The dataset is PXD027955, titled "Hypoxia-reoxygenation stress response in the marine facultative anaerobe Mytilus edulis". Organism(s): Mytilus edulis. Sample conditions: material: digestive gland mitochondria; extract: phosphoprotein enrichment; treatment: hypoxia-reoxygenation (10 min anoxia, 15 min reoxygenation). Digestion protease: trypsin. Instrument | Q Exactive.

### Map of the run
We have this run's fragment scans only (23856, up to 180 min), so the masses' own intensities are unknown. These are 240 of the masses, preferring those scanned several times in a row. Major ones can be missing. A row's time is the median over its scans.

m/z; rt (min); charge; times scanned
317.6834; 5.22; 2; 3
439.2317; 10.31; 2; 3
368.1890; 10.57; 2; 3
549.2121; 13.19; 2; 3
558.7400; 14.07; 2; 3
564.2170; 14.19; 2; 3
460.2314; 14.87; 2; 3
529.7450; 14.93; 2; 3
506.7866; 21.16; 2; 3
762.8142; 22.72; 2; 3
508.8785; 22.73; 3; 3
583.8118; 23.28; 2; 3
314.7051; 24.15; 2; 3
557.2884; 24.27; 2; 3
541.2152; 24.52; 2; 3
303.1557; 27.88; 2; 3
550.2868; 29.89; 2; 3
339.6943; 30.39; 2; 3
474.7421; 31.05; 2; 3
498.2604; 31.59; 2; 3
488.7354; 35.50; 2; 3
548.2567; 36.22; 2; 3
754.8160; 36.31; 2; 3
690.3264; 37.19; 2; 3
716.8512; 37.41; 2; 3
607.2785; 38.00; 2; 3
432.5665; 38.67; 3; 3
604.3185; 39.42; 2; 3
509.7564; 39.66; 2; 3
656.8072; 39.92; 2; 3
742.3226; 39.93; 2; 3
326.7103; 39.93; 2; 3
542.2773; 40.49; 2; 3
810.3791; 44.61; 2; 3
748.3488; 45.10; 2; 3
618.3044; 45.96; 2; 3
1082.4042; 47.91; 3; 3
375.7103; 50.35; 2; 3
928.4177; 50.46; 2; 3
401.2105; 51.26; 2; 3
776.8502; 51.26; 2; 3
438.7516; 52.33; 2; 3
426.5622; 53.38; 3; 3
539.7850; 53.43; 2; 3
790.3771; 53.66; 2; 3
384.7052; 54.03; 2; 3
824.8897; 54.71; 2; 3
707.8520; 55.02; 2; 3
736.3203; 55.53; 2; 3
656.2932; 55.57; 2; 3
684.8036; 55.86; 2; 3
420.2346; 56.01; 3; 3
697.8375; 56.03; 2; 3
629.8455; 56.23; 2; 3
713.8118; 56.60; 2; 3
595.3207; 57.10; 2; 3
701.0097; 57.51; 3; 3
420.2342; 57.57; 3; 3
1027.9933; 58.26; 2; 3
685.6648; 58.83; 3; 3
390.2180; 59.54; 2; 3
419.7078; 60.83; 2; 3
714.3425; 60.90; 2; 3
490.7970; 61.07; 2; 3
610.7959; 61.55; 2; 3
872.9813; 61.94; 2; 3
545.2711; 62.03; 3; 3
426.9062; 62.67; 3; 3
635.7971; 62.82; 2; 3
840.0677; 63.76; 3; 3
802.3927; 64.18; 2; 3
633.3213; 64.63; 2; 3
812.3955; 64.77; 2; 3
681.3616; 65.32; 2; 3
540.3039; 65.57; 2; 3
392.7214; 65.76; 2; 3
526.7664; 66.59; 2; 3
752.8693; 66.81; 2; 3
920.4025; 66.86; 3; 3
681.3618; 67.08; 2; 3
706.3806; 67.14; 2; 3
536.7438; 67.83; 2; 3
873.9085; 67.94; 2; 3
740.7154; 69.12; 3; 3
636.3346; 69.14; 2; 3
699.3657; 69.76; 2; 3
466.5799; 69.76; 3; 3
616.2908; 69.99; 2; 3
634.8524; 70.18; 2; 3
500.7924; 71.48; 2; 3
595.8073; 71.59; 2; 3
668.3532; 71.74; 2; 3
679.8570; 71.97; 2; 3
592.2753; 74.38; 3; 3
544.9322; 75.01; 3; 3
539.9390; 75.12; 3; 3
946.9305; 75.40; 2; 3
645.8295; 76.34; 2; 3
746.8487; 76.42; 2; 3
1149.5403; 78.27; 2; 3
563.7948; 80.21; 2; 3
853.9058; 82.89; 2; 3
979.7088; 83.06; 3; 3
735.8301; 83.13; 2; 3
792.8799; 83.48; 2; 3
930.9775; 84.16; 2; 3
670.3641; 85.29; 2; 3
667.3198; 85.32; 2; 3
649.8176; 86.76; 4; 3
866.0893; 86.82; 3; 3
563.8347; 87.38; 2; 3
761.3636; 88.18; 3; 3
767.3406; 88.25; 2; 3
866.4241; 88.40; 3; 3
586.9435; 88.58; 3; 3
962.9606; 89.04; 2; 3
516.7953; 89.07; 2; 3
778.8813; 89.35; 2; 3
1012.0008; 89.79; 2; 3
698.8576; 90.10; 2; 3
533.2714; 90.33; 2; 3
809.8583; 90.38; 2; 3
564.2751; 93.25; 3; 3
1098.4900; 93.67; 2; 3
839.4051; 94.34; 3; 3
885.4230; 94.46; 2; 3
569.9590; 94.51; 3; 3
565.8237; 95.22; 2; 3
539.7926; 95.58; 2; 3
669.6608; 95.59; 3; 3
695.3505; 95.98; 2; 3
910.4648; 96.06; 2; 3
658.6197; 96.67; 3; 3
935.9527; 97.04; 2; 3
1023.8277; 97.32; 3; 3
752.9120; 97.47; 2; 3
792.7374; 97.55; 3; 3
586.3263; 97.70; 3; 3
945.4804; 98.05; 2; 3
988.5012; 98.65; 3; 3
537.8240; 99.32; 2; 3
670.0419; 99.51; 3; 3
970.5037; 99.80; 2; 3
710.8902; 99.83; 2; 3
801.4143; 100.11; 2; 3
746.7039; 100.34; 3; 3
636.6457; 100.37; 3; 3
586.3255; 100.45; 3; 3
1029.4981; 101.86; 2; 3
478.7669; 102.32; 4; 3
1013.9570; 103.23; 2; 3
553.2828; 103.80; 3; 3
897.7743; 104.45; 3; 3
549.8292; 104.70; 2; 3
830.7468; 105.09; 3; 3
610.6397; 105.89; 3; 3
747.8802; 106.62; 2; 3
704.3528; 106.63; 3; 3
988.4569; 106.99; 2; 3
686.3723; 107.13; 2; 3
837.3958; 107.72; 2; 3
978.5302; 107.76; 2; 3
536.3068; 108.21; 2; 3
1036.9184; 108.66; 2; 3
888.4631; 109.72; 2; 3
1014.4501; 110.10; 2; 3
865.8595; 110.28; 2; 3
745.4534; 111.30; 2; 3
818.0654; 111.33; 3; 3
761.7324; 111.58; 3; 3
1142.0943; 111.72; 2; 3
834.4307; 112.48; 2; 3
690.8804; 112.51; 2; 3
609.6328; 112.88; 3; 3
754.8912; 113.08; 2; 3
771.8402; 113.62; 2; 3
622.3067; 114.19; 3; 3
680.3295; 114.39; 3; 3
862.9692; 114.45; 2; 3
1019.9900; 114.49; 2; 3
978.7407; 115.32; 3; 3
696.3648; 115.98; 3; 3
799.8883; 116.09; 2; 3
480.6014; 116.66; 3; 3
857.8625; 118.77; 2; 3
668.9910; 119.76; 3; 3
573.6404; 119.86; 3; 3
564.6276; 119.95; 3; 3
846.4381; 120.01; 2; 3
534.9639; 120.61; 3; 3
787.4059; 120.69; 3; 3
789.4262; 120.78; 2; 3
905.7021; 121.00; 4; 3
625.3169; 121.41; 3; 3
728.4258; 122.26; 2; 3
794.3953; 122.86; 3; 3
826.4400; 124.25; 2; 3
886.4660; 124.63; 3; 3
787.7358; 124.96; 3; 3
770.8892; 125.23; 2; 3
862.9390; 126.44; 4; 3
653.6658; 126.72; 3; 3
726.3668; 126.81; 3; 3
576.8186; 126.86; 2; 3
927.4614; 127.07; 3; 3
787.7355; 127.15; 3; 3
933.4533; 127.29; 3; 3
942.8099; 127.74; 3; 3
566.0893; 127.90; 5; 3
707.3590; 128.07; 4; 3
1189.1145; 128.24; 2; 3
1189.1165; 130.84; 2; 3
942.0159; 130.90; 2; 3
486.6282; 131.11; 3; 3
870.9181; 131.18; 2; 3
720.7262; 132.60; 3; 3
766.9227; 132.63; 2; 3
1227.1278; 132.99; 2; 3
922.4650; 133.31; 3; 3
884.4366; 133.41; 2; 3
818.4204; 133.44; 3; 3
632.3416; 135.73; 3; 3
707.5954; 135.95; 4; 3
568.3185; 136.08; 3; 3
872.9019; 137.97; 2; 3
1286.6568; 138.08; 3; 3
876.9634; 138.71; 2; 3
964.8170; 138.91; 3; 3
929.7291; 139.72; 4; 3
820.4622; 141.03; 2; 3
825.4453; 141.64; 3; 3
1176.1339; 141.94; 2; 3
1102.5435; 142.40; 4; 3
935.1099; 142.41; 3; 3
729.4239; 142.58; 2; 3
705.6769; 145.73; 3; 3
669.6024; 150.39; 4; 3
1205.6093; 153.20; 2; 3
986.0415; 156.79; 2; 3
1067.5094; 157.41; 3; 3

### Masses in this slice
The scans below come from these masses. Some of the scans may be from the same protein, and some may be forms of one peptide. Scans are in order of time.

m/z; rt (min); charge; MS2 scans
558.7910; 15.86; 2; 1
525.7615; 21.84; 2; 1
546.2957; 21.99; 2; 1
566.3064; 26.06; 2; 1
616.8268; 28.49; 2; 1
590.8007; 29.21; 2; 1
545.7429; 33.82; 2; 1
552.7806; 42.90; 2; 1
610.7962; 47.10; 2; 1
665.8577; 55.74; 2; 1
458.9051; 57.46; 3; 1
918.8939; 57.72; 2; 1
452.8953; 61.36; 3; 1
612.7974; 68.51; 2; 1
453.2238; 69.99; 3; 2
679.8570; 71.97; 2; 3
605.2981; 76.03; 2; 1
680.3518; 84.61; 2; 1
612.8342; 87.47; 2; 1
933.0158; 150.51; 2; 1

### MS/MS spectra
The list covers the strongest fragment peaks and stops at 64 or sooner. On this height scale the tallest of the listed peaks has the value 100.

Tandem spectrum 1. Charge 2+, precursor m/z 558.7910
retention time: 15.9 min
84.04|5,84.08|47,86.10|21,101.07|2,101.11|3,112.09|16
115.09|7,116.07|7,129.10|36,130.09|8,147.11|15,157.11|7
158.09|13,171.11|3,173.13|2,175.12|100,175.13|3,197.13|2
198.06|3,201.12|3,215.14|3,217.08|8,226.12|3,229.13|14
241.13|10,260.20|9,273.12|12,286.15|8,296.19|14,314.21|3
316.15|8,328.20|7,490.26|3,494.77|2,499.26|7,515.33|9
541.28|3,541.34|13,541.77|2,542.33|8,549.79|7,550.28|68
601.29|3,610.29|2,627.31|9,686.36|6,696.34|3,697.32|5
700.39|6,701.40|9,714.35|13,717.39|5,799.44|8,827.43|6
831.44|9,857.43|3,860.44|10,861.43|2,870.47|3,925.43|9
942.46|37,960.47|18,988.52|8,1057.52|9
Peak annotations: y1 175.12 | y4 490.26 | y6 717.39 | y7 831.44 | y8 960.47 | b2 286.15 | b4 499.26 | b5 627.31 | b6 714.35 | b7 827.43 | b8 942.46 | y1-H2O 157.11 | y1-NH3 158.09 | y2-NH3 273.12 | y5-NH3 601.29 | b4-H2O^2+ 241.13 | b5-NH3 610.29 | b6-H2O 696.34 | b6-NH3 697.32 | b8-NH3 925.43 | a6 686.36 | a7 799.44 | prec-H2O^2+ 549.79 | prec-NH3^2+ 550.28 | internal-SI-CO 173.13 | internal-SI 201.12 | internal-SID 316.15 | imm. E-H2O 84.04 | imm. L/I 86.10 | imm. Q 101.07 | imm. R-NH3 112.09
Peptide: RENVQSIDR
Confidence: 99%
Source protein: TROVE2 (MEDL_36959, A0A8S3ST50)

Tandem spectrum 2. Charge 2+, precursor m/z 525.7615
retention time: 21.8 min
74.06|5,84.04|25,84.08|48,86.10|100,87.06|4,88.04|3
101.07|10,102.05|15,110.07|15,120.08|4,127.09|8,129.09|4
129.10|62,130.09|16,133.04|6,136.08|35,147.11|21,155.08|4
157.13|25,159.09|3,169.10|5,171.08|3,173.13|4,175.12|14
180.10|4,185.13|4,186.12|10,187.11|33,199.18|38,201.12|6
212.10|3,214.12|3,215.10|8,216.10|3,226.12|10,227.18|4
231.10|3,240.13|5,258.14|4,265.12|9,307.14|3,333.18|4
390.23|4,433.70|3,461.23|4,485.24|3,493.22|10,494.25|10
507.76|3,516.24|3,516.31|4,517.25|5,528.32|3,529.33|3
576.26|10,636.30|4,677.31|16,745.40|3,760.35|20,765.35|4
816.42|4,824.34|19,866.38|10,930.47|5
Peak annotations: y1 147.11 | y3 333.18 | y4 461.23 | y5 576.26 | y6 677.31 | y7 824.34 | b2 227.18 | y1-H2O 129.10 | y1-NH3 130.09 | y2-H2O 258.14 | y7-CH4SO 760.35 | a2 199.18 | prec-NH3^2+ 517.25 | imm. T 74.06 | imm. E-H2O 84.04 | imm. K-NH3 84.08 | imm. L/I 86.10 | imm. D 88.04 | imm. Q 101.07 | imm. E 102.05
Peptide: LIM[Oxidation]TDQGEK
Confidence: 99%
Source protein: TROVE2 (MEDL_36959, A0A8S3ST50)

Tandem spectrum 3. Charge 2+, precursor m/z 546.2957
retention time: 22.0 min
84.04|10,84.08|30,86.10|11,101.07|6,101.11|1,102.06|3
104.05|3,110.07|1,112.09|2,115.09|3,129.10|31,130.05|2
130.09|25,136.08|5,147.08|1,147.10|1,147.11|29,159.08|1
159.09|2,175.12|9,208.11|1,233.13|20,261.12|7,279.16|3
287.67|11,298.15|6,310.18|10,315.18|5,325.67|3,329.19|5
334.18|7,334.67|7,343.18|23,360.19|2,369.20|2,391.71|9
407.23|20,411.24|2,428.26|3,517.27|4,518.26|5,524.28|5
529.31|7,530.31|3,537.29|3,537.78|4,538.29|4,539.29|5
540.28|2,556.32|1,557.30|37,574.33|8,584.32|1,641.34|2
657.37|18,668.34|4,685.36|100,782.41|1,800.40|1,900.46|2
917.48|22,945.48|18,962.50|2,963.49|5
Peak annotations: y1 147.11 | y2 310.18 | y3 407.23 | b2 159.08 | b3 315.18 | b4 428.26 | b5 557.30 | b5^2+ 279.16 | b6 685.36 | b6^2+ 343.18 | b7 782.41 | b7^2+ 391.71 | b8 945.48 | y1-H2O 129.10 | y1-NH3 130.09 | y4-H2O 517.27 | y4-NH3 518.26 | b3-NH3 298.15 | b4-NH3 411.24 | b5-H2O 539.29 | b5-NH3 540.28 | b6-NH3 668.34 | b6-H2O^2+ 334.18 | b6-NH3^2+ 334.67 | a6 657.37 | a8 917.48 | prec-H2O^2+ 537.29 | prec-NH3^2+ 537.78 | internal-PY-CO 233.13 | internal-PY 261.12 | imm. E-H2O 84.04 | imm. K-NH3 84.08 | imm. L/I 86.10 | imm. Q 101.07 | imm. K 101.11 | imm. E 102.06 | imm. R-NH3 112.09 | imm. Y 136.08 | prec-NH3^2+ isotope 538.29
Peptide: TGRLEQPYK
Confidence: 99%
Source protein: ADP/ATP translocase (MEDL_43957, A0A8S3TBB4)

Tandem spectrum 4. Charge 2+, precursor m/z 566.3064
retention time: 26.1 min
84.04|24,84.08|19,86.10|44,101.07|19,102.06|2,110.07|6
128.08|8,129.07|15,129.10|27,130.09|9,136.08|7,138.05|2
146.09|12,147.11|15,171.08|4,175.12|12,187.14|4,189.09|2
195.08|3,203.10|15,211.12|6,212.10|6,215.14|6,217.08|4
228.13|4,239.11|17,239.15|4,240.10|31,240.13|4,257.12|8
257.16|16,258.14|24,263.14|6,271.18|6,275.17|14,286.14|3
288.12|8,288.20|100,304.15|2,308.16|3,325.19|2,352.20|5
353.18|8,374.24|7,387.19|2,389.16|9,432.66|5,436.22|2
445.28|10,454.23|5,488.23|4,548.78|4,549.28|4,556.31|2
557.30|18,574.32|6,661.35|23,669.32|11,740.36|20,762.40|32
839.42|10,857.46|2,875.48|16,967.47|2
Peak annotations: y1 147.11 | y2 275.17 | y3 374.24 | y4 445.28 | y5 574.32 | y6 661.35 | y7 762.40 | y8 875.48 | b2 257.12 | y1-H2O 129.10 | y1-NH3 130.09 | y2-H2O 257.16 | y2-NH3 258.14 | y5-H2O 556.31 | y8-H2O 857.46 | b2-H2O 239.11 | b2-NH3 240.10 | b3-H2O 352.20 | b3-NH3 353.18 | b4-NH3 454.23 | b6-H2O 669.32 | b7-H2O 740.36 | b8-H2O 839.42 | b9-H2O 967.47 | a1 101.07 | prec-H2O^2+ 557.30 | internal-TS-H2O 171.08 | internal-LT-CO 187.14 | internal-TS 189.09 | internal-LT 215.14 | internal-SE 217.08 | internal-VQ 228.13 | internal-SEA 288.12 | internal-SEAV 387.19 | internal-TSEA 389.16 | imm. E-H2O 84.04 | imm. K-NH3 84.08 | imm. L/I 86.10 | imm. E 102.06
Peptide: QQLTSEAVQK
Confidence: 99%
Source protein: Uncharacterized protein (MEDL_18128, A0A8S3RA81)

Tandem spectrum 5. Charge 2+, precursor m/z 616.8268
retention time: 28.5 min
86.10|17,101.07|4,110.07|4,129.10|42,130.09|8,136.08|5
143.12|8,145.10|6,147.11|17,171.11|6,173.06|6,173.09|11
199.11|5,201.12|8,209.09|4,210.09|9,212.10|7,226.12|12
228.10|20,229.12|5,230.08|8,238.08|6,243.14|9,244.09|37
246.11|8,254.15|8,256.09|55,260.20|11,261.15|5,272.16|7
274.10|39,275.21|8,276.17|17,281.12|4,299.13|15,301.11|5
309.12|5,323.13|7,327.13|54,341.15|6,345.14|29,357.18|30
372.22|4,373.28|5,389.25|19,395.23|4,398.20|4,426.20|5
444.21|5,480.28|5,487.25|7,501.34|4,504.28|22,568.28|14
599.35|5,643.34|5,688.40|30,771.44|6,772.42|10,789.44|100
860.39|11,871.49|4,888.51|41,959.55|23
Peak annotations: y1 147.11 | y2 275.21 | y3 389.25 | y4 504.28 | y6 688.40 | y7 789.44 | y7^2+ 395.23 | y8 888.51 | y9 959.55 | y9^2+ 480.28 | b2 173.06 | b3 274.10 | b4 345.14 | b5 444.21 | y1-H2O 129.10 | y1-NH3 130.09 | y3-NH3 372.22 | y4-NH3 487.25 | y5-H2O 599.35 | y7-H2O 771.44 | y7-NH3 772.42 | y8-NH3 871.49 | b3-H2O 256.09 | b4-H2O 327.13 | b5-H2O 426.20 | a3 246.11 | internal-AV-CO 143.12 | internal-TA-CO 145.10 | internal-AV 171.11 | internal-TA 173.09 | internal-VT 201.12 | internal-ID 229.12 | internal-DN 230.08 | internal-NK 243.14 | internal-TAV-H2O 254.15 | internal-TAV 272.16 | imm. L/I 86.10
Peptide: DGTAVTAIDNKK
Confidence: 99%
Source protein: Citrate synthase (MEDL_8294, A0A8S3QET5)

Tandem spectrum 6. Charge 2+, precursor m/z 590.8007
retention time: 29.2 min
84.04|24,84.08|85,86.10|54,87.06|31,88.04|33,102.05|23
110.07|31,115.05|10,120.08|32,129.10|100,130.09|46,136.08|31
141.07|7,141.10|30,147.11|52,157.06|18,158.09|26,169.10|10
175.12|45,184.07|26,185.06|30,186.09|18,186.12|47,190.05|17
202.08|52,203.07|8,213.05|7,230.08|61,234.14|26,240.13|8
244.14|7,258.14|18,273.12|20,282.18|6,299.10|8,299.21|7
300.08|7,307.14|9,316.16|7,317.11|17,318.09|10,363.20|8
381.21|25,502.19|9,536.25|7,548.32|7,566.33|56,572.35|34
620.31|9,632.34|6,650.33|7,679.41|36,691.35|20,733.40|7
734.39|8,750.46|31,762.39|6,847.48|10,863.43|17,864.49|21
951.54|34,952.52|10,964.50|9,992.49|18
Peak annotations: y1 147.11 | y2 234.14 | y3 381.21 | y4 566.33 | y5 679.41 | y6 750.46 | y7 864.49 | b2 230.08 | b3 317.11 | b5 502.19 | y1-H2O 129.10 | y1-NH3 130.09 | y3-H2O 363.20 | y4-H2O 548.32 | b2-NH3 213.05 | b3-H2O 299.10 | b3-NH3 300.08 | a1 87.06 | a2 202.08 | internal-NA-CO 158.09 | internal-DS-H2O 185.06 | internal-NA 186.09 | internal-DS 203.07 | internal-SNA 273.12 | internal-IK[Carbamidomethyl] 299.21 | imm. K-NH3 84.08 | imm. L/I 86.10 | imm. D 88.04 | imm. F 120.08
Peptide: NDSNAIK[Carbamidomethyl]FSK
Confidence: 90%
Source protein: ADP/ATP translocase (MEDL_43957, A0A8S3TBB4)

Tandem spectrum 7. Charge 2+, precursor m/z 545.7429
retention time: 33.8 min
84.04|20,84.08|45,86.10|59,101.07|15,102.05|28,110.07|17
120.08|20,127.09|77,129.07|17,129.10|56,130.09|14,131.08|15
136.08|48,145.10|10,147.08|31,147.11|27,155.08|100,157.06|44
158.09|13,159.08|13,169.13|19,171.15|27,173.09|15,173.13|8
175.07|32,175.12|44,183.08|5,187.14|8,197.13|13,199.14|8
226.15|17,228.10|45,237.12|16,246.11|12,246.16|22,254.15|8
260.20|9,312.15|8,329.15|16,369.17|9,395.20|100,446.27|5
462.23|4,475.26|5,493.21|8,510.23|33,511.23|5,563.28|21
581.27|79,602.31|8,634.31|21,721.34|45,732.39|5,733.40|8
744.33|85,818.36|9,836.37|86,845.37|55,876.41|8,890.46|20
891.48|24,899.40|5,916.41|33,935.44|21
Peak annotations: y1 175.12 | y3 395.20 | y4 510.23 | y6 744.33 | y7 845.37 | y8 916.41 | b2 175.07 | b3 246.11 | y1-NH3 158.09 | y4-NH3 493.21 | b2-H2O 157.06 | b3-H2O 228.10 | b4-H2O 329.15 | a2 147.08 | internal-SA-CO 131.08 | internal-AT-CO 145.10 | internal-AT-H2O 155.08 | internal-SA 159.08 | internal-AT 173.09 | imm. Y 136.08
Peptide: SSATYADGYR
Confidence: 99%
Source protein: Uncharacterized protein (MEDL_18128, A0A8S3RA81)

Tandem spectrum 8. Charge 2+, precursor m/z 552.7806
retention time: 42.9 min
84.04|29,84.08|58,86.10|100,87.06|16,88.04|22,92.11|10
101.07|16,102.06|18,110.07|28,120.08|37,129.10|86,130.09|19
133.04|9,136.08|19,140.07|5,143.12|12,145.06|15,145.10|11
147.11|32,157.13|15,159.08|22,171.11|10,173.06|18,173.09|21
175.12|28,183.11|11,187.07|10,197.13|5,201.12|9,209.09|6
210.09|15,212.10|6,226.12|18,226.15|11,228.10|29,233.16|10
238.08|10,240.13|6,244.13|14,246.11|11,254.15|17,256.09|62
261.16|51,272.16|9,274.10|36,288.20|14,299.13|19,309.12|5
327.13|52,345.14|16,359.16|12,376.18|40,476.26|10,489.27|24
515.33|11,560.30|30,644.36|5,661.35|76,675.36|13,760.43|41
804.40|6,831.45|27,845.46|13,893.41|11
Against scan 5, this peptide measures about 128.09 Da lighter. Recurring here: that scan's b2, b3, b4 and y1. Shifted by that mass: scan 5's y3 to 261.16 (y2 here), y4 to 376.18 (y3 here), y6 to 560.30 (y5 here), y7 to 661.35 (y6 here), y8 to 760.43 (y7 here).
Peak annotations: y1 147.11 | y2 261.16 | y3 376.18 | y4 489.27 | y5 560.30 | y6 661.35 | y7 760.43 | y8 831.45 | b2 173.06 | b3 274.10 | b4 345.14 | y1-H2O 129.10 | y1-NH3 130.09 | y2-NH3 244.13 | y3-NH3 359.16 | b3-H2O 256.09 | b4-H2O 327.13 | a1 88.04 | a2 145.06 | a3 246.11 | internal-AV-CO 143.12 | internal-TA-CO 145.10 | internal-GT 159.08 | internal-AV 171.11 | internal-TA 173.09 | internal-VT-H2O 183.11 | internal-VT 201.12 | internal-TAV-H2O 254.15 | internal-TAV 272.16 | imm. K-NH3 84.08 | imm. L/I 86.10 | imm. N 87.06
Peptide: DGTAVTAIDNK
Confidence: 99%
Source protein: Citrate synthase (MEDL_8294, A0A8S3QET5)

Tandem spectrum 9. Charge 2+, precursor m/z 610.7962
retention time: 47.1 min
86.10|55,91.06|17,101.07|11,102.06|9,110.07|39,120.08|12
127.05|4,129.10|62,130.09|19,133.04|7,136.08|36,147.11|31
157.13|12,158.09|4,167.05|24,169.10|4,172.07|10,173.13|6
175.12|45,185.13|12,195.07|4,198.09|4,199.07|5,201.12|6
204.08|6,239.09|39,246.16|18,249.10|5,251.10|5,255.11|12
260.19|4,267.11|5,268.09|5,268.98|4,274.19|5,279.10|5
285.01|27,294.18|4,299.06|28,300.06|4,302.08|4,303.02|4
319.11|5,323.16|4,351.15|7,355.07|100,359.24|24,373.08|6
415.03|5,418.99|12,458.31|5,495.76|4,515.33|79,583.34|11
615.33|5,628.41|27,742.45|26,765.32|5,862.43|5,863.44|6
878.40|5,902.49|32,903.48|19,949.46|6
Peak annotations: y1 175.12 | y2 246.16 | y3 359.24 | y4 458.31 | y5 515.33 | y6 628.41 | y7 742.45 | y8 902.49 | b2 172.07 | b3 319.11 | y1-NH3 158.09 | b3-CH4SO 255.11 | b3-NH3 302.08 | imm. L/I 86.10 | imm. C(cam) 133.04
Peptide: GNM[Oxidation]C[Carbamidomethyl]NIGVIAR
Confidence: 99%
Source protein: Uncharacterized protein (MEDL_18128, A0A8S3RA81)

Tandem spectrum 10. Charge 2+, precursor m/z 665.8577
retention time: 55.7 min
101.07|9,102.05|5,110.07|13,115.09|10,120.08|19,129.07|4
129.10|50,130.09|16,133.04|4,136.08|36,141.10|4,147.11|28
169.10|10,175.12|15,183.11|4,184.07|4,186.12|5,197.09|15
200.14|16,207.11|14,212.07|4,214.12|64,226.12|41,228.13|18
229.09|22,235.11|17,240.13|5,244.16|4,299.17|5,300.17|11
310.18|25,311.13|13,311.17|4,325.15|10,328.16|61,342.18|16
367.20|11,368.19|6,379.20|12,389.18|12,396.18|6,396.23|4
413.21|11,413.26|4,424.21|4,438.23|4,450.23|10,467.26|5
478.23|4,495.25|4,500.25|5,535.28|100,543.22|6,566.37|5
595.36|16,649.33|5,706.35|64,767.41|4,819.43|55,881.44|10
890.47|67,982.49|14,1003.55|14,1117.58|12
Peak annotations: y1 147.11 | y2 310.18 | y3 438.23 | y4 535.28 | y5 649.33 | y6 706.35 | y7 819.43 | y8 890.47 | y9 1003.55 | y10 1117.58 | b2 214.12 | b3 328.16 | y1-H2O 129.10 | y1-NH3 130.09 | b2-NH3 197.09 | b3-NH3 311.13 | b4-NH3 424.21 | b5-NH3 495.25 | a2 186.12 | a3 300.17 | internal-NL-CO 200.14 | internal-PQ 226.12 | internal-NL 228.13 | internal-NN 229.09 | internal-NLA 299.17 | internal-NNL 342.18 | internal-PQY 389.18 | internal-NNLA 413.21 | imm. Q 101.07 | imm. Y 136.08
Peptide: VNNLAIGNPQYK
Confidence: 99%
Source protein: Serine/threonine protein phosphatase 2A regulatory subunit (MEDL_28499, A0A8S3SCH9)

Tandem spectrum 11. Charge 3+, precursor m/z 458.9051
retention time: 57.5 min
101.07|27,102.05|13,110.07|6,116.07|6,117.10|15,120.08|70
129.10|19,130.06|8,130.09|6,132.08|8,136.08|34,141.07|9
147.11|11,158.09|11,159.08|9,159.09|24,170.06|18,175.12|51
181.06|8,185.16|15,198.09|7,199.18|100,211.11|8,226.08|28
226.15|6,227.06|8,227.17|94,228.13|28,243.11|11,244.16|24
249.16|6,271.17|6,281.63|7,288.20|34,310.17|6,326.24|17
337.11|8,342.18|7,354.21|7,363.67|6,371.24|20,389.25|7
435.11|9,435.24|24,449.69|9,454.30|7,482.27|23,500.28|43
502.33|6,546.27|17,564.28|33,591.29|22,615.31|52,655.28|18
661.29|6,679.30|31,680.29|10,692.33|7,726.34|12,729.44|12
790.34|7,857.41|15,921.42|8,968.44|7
Peak annotations: y1 175.12 | y2 288.20 | y3 435.24 | y4 564.28 | y5 679.30 | b2 227.17 | b3 326.24 | b4 454.30 | y1-NH3 158.09 | y2-NH3 271.17 | y3-CH4SO 371.24 | y4-CH4SO 500.28 | y4-H2O 546.27 | y5-CH4SO 615.31 | y5-H2O 661.29 | y6-NH3 790.34 | y7-CH4SO 857.41 | a2 199.18 | internal-VQN 342.18 | imm. Q 101.07 | imm. E 102.05
Peptide: LLVQNQDEM[Oxidation]LR
Confidence: 99%
Source protein: ADP/ATP translocase (MEDL_43957, A0A8S3TBB4)

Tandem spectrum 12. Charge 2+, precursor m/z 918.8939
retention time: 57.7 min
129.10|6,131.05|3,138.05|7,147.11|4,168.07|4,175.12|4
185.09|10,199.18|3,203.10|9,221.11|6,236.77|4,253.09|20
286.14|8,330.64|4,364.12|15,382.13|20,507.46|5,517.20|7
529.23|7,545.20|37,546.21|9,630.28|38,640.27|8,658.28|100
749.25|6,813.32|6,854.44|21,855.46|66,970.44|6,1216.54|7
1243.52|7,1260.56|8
Peak annotations: y2 221.11 | b2 253.09 | b3 382.13 | b4 545.20 | b5 658.28 | b9^2+ 529.23 | b11 1243.52 | y2-H2O 203.10 | b3-H2O 364.12 | b5-H2O 640.27 | a4 517.20 | a5 630.28
Peptide: HDEYLPTNSEGNSATTT
Confidence: 99%
Source protein: Serine/threonine protein phosphatase 2A regulatory subunit (MEDL_28499, A0A8S3SCH9)

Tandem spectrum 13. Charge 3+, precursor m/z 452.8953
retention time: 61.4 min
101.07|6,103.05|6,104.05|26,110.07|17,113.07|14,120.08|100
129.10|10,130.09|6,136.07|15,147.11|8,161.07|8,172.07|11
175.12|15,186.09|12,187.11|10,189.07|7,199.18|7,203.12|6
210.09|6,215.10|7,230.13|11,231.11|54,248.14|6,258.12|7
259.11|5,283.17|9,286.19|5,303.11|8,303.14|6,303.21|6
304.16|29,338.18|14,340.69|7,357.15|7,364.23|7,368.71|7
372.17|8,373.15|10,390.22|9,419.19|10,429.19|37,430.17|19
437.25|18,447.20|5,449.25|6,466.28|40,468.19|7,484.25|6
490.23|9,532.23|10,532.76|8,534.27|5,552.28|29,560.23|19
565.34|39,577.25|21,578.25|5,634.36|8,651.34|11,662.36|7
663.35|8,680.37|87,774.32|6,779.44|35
Peak annotations: y1 147.11 | y2 303.21 | y3 466.28 | y4 565.34 | y4^2+ 283.17 | y5 680.37 | y5^2+ 340.69 | y6 779.44 | y6^2+ 390.22 | y8^2+ 484.25 | b4 447.20 | y1-H2O 129.10 | y1-NH3 130.09 | y2-NH3 286.19 | y3-NH3 449.25 | y5-H2O 662.36 | y5-NH3 663.35 | y9-NH3^2+ 532.76 | b2-H2O 258.12 | b2-NH3 259.11 | b3-H2O 372.17 | b3-NH3 373.15 | b4-H2O 429.19 | b4-NH3 430.17 | b5-H2O 560.23 | b7-H2O 774.32 | a1 101.07 | a2 248.14 | internal-GM-CO 161.07 | internal-NG 172.07 | internal-VD-CO 187.11 | internal-GM 189.07 | internal-VD 215.10 | internal-NGM 303.11 | imm. M 104.05 | imm. F 120.08 | imm. Y 136.07
Peptide: QFNGMVDVYRK
Confidence: 99%
Source protein: ADP/ATP translocase (MEDL_43957, A0A8S3TBB4)

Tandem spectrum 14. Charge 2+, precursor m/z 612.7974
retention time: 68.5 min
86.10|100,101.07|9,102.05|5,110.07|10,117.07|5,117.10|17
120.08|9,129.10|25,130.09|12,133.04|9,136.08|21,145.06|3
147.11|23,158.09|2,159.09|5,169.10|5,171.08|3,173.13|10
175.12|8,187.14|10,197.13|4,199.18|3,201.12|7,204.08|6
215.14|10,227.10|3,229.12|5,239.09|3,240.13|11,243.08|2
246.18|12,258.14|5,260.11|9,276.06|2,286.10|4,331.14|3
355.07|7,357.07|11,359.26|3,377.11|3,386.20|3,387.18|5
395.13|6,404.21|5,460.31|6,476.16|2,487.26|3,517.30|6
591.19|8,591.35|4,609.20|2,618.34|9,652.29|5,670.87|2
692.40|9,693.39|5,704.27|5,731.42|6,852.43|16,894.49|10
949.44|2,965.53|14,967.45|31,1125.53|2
Peak annotations: y1 147.11 | y2 246.18 | y3 359.26 | y4 460.31 | y5 591.35 | y6 692.40 | y7 852.43 | y8 967.45 | b2 145.06 | b3 258.14 | y1-H2O 129.10 | y1-NH3 130.09 | y8-H2O 949.44 | b3-H2O 240.13 | a2 117.07 | internal-SI-CO 173.13 | internal-TI-CO 187.14 | internal-TI-H2O 197.13 | internal-SI 201.12 | internal-TI 215.14 | internal-ID 229.12 | internal-DC[Carbamidomethyl] 276.06 | internal-DC[Carbamidomethyl]T 377.11 | imm. L/I 86.10 | imm. C(cam) 133.04
Peptide: GSIDC[Carbamidomethyl]TMTIVK
Confidence: 90%
Source protein: ADP/ATP translocase (MEDL_43957, A0A8S3TBB4)

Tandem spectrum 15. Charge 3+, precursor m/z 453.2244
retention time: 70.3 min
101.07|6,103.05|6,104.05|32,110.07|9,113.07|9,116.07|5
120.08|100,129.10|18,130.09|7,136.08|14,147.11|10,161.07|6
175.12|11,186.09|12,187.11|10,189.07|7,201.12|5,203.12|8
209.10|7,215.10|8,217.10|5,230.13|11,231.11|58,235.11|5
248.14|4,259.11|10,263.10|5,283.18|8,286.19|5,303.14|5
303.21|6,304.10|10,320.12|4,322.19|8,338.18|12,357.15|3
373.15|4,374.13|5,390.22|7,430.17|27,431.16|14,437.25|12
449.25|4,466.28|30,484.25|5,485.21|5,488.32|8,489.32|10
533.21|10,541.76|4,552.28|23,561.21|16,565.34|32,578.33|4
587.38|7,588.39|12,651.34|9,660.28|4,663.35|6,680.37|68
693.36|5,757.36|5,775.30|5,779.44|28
Relative to scan 13, the neutral mass is about 0.99 Da heavier. The peaks in common include that scan's y2, y3, y4, y4^2+, y5, y6, y6^2+ and y8^2+.
Peak annotations: y1 147.11 | y2 303.21 | y3 466.28 | y4 565.34 | y4^2+ 283.18 | y5 680.37 | y6 779.44 | y6^2+ 390.22 | y8^2+ 484.25 | y9^2+ 541.76 | y1-H2O 129.10 | y1-NH3 130.09 | y2-NH3 286.19 | y3-NH3 449.25 | y5-NH3 663.35 | b2-NH3 259.11 | b3-H2O 373.15 | b3-NH3 374.13 | b4-H2O 430.17 | b4-NH3 431.16 | b5-H2O 561.21 | b6-H2O 660.28 | b7-H2O 775.30 | a1 101.07 | a2 248.14 | internal-GM-CO 161.07 | internal-VD-CO 187.11 | internal-GM 189.07 | internal-VD 215.10 | internal-FN[Deamidated]-CO 235.11 | internal-FN[Deamidated] 263.10 | internal-N[Deamidated]GM 304.10 | internal-FN[Deamidated]G 320.12 | imm. M 104.05 | imm. F 120.08 | imm. Y 136.08
Peptide: QFN[Deamidated]GMVDVYRK
Confidence: 98%
Source protein: ADP/ATP translocase (MEDL_43957, A0A8S3TBB4)

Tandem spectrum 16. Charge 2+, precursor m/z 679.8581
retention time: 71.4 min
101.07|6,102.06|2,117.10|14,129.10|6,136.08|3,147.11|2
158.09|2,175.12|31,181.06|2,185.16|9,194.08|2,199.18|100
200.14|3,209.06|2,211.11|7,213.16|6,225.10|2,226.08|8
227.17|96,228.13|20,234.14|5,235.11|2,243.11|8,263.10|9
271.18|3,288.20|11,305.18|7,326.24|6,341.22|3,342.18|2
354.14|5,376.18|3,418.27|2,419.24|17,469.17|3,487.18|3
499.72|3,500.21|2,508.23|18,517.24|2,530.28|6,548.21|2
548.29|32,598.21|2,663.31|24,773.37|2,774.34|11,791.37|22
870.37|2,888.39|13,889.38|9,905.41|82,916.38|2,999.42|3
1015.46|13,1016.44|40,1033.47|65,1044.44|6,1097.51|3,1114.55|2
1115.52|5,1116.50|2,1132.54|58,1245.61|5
Against scan 11, this peptide measures about 15.99 Da lighter. The peaks in common include that scan's b2, b3, y1 and y2. Moved by the same mass: scan 11's y3 to 419.24, y4 to 548.29, y5 to 663.31.
Peak annotations: y1 175.12 | y2 288.20 | y3 419.24 | y4 548.29 | y5 663.31 | y6 791.37 | y7 905.41 | y8 1033.47 | y8^2+ 517.24 | y9 1132.54 | y10 1245.61 | b2 227.17 | b3 326.24 | y1-NH3 158.09 | y2-NH3 271.18 | y4-H2O 530.28 | y6-H2O 773.37 | y6-NH3 774.34 | y7-NH3 888.39 | y8-H2O 1015.46 | y8-NH3 1016.44 | y8-H2O^2+ 508.23 | y9-NH3 1115.52 | a2 199.18 | internal-LV-CO 185.16 | internal-VQ-CO 200.14 | internal-LV 213.16 | internal-VQ 228.13 | internal-QN 243.11 | internal-LVQ 341.22 | internal-VQN 342.18 | internal-NQDE 487.18 | imm. Q 101.07 | imm. E 102.06
Peptide: LLVQNQDEMLR
Confidence: 99%
Source protein: ADP/ATP translocase (MEDL_43957, A0A8S3TBB4)

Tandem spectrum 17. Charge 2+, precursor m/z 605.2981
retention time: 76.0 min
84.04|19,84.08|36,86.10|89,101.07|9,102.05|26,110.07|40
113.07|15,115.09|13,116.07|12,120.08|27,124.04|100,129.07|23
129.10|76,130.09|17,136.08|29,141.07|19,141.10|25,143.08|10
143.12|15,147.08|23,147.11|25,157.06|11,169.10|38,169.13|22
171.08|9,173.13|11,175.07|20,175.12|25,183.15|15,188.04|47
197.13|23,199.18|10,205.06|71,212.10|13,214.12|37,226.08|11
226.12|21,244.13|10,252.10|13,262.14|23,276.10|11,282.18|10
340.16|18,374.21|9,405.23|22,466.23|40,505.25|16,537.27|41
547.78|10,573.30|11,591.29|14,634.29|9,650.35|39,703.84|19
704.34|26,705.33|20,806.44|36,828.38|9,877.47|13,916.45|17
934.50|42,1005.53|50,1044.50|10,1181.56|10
Peak annotations: y1 147.11 | y2 262.14 | y4 466.23 | y5 537.27 | y6 650.35 | y8 806.44 | y9 877.47 | y10 934.50 | y11 1005.53 | b2 205.06 | b3 276.10 | y1-H2O 129.10 | y1-NH3 130.09 | y2-H2O 244.13 | b2-CH4SO 141.07 | b3-CH4SO 212.10 | b5-CH4SO 340.16 | prec-CH4SO^2+ 573.30 | imm. K-NH3 84.08 | imm. L/I 86.10 | imm. F 120.08
Peptide: GM[Oxidation]AGAGVLAGFDK
Confidence: 99%
Source protein: ADP/ATP translocase (MEDL_43957, A0A8S3TBB4)

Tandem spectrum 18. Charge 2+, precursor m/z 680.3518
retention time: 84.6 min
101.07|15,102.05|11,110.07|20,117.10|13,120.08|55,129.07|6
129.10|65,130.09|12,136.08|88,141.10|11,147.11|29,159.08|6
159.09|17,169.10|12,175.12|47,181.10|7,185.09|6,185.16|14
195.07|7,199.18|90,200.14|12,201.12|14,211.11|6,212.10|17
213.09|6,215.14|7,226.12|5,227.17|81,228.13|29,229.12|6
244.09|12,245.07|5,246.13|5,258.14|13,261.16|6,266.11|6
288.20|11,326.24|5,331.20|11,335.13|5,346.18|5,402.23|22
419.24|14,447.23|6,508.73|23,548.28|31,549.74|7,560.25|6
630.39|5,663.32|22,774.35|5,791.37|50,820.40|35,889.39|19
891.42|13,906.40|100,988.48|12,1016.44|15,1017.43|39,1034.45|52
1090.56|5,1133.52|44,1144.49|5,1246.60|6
Compared with scan 16, the neutral mass is about 0.99 Da heavier. Shared peaks include scan 16's b2, b3, y1, y2, y3, y4, y5 and y6. Shifted by that mass: scan 16's y7 to 906.40, y8 to 1034.45, y9 to 1133.52, y10 to 1246.60.
Peak annotations: y1 175.12 | y2 288.20 | y3 419.24 | y4 548.28 | y5 663.32 | y6 791.37 | y7 906.40 | y8 1034.45 | y9 1133.52 | y10 1246.60 | b2 227.17 | b3 326.24 | y6-NH3 774.35 | y8-H2O 1016.44 | y8-NH3 1017.43 | y8-H2O^2+ 508.73 | a2 199.18 | internal-VQ-CO 200.14 | internal-VQ 228.13 | internal-QN[Deamidated] 244.09 | internal-DE 245.07 | imm. Q 101.07 | imm. E 102.05
Peptide: LLVQN[Deamidated]QDEMLR
Confidence: 99%
Source protein: ADP/ATP translocase (MEDL_43957, A0A8S3TBB4)

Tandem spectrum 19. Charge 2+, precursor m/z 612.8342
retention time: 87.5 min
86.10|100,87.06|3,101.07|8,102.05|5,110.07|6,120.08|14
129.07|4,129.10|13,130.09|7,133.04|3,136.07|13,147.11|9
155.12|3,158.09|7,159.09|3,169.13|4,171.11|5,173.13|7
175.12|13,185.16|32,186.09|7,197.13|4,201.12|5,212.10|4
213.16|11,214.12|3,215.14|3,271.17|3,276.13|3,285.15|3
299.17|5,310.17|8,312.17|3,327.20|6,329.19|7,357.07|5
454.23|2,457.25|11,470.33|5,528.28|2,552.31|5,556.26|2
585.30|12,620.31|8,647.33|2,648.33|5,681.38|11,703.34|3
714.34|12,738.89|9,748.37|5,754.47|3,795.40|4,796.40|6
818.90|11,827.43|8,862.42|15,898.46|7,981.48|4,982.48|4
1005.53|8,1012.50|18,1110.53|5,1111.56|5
Peak annotations: y1 147.11 | y2 310.17 | y3 457.25 | y4 528.28 | y5 585.30 | y6 714.34 | y7 827.43 | y8 898.46 | y9 1012.50 | b2 213.16 | b3 327.20 | y1-H2O 129.10 | y1-NH3 130.09 | a2 185.16 | internal-GA-CO 101.07 | internal-GA 129.07 | internal-NA-CO 158.09 | internal-NA 186.09 | internal-VN 214.12 | internal-GAF 276.13 | internal-VNA 285.15 | internal-NAL 299.17 | imm. L/I 86.10 | imm. N 87.06 | imm. E 102.05 | imm. F 120.08 | imm. Y 136.07
Peptide: IVNALEGAFYK
Confidence: 99%
Source protein: TROVE2 (MEDL_36959, A0A8S3ST50)

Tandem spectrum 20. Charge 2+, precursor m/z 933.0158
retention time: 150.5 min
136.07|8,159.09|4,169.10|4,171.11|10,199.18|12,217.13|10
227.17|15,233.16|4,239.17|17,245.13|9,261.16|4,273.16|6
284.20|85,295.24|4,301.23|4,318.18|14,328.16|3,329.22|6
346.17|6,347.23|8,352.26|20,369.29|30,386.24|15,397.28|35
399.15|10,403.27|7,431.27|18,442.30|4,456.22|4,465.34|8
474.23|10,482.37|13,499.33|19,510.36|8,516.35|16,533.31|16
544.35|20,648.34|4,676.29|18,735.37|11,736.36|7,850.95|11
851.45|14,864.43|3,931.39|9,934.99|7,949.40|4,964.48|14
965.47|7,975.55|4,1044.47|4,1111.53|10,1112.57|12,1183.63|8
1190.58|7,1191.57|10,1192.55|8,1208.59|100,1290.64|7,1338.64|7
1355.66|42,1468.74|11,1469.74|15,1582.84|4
Peak annotations: y3 347.23 | y4 533.31 | y5 648.34 | y6 735.37 | y9 1111.53 | y10 1208.59 | y11 1355.66 | y12 1468.74 | b2 171.11 | b3 284.20 | b4 397.28 | b5 510.36 | y3-H2O 329.22 | y10-H2O 1190.58 | y10-NH3 1191.57 | y11-NH3 1338.64 | a4 369.29 | a5 482.37 | internal-LL-CO 199.18 | internal-FP-CO 217.13 | internal-LL 227.17 | internal-LF-CO 233.16 | internal-FP 245.13 | internal-LF 261.16 | internal-PFT-H2O 328.16 | internal-PFT 346.17 | internal-PFTQ 474.23 | internal-PFTQSD 676.29 | imm. W 159.09 | y12 isotope 1469.74
Peptide: LGLLLFPFTQSDWSIK
Confidence: 99%
Source protein: Protein YIF1 (MEDL_17996, A0A8S3REC8)

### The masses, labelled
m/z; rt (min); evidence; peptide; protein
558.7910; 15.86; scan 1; RENVQSIDR; TROVE2 (A0A8S3ST50)
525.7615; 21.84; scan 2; LIM[Oxidation]TDQGEK; TROVE2 (A0A8S3ST50)
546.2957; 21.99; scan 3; TGRLEQPYK; ADP/ATP translocase (A0A8S3TBB4)
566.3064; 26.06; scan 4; QQLTSEAVQK; Uncharacterized protein (A0A8S3RA81)
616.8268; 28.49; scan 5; DGTAVTAIDNKK; Citrate synthase (A0A8S3QET5)
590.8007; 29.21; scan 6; NDSNAIK[Carbamidomethyl]FSK; ADP/ATP translocase (A0A8S3TBB4)
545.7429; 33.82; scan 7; SSATYADGYR; Uncharacterized protein (A0A8S3RA81)
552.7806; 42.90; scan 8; DGTAVTAIDNK; Citrate synthase (A0A8S3QET5)
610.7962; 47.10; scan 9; GNM[Oxidation]C[Carbamidomethyl]NIGVIAR; Uncharacterized protein (A0A8S3RA81)
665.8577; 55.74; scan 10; VNNLAIGNPQYK; Serine/threonine protein phosphatase 2A regulatory subunit (A0A8S3SCH9)
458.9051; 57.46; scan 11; LLVQNQDEM[Oxidation]LR; ADP/ATP translocase (A0A8S3TBB4)
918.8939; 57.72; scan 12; HDEYLPTNSEGNSATTT; Serine/threonine protein phosphatase 2A regulatory subunit (A0A8S3SCH9)
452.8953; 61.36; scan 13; QFNGMVDVYRK; ADP/ATP translocase (A0A8S3TBB4)
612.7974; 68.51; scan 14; GSIDC[Carbamidomethyl]TMTIVK; ADP/ATP translocase (A0A8S3TBB4)
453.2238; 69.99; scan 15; QFN[Deamidated]GMVDVYRK; ADP/ATP translocase (A0A8S3TBB4)
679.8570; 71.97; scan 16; LLVQNQDEMLR; ADP/ATP translocase (A0A8S3TBB4)
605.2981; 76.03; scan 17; GM[Oxidation]AGAGVLAGFDK; ADP/ATP translocase (A0A8S3TBB4)
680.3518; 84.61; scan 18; LLVQN[Deamidated]QDEMLR; ADP/ATP translocase (A0A8S3TBB4)
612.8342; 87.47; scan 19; IVNALEGAFYK; TROVE2 (A0A8S3ST50)
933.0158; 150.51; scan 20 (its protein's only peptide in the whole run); LGLLLFPFTQSDWSIK; Protein YIF1 (A0A8S3REC8) (rests on one peptide)

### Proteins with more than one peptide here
- Scans 1, 2 and 19: 3 peptides of TROVE2 (MEDL_36959, A0A8S3ST50). These scans cover residues 63-80 and 362-372 of its 553 residues.
- Scans 3, 6, 11, 13, 14, 15, 16, 17 and 18: 6 peptides of ADP/ATP translocase (MEDL_43957, A0A8S3TBB4). These scans cover residues 57-76, 128-137, 177-187, 273-283 and 301-313 of its 327 residues.
- Scans 4, 7 and 9: 3 peptides of Uncharacterized protein (MEDL_18128, A0A8S3RA81). These scans cover residues 299-308, 491-501 and 511-520 of its 593 residues.
- Scans 5 and 8: 2 peptides of Citrate synthase (MEDL_8294, A0A8S3QET5). These scans cover residues 227-238 of its 469 residues.
- Scans 10 and 12: 2 peptides of Serine/threonine protein phosphatase 2A regulatory subunit (MEDL_28499, A0A8S3SCH9). These scans cover residues 471-482 and 564-580 of its 580 residues.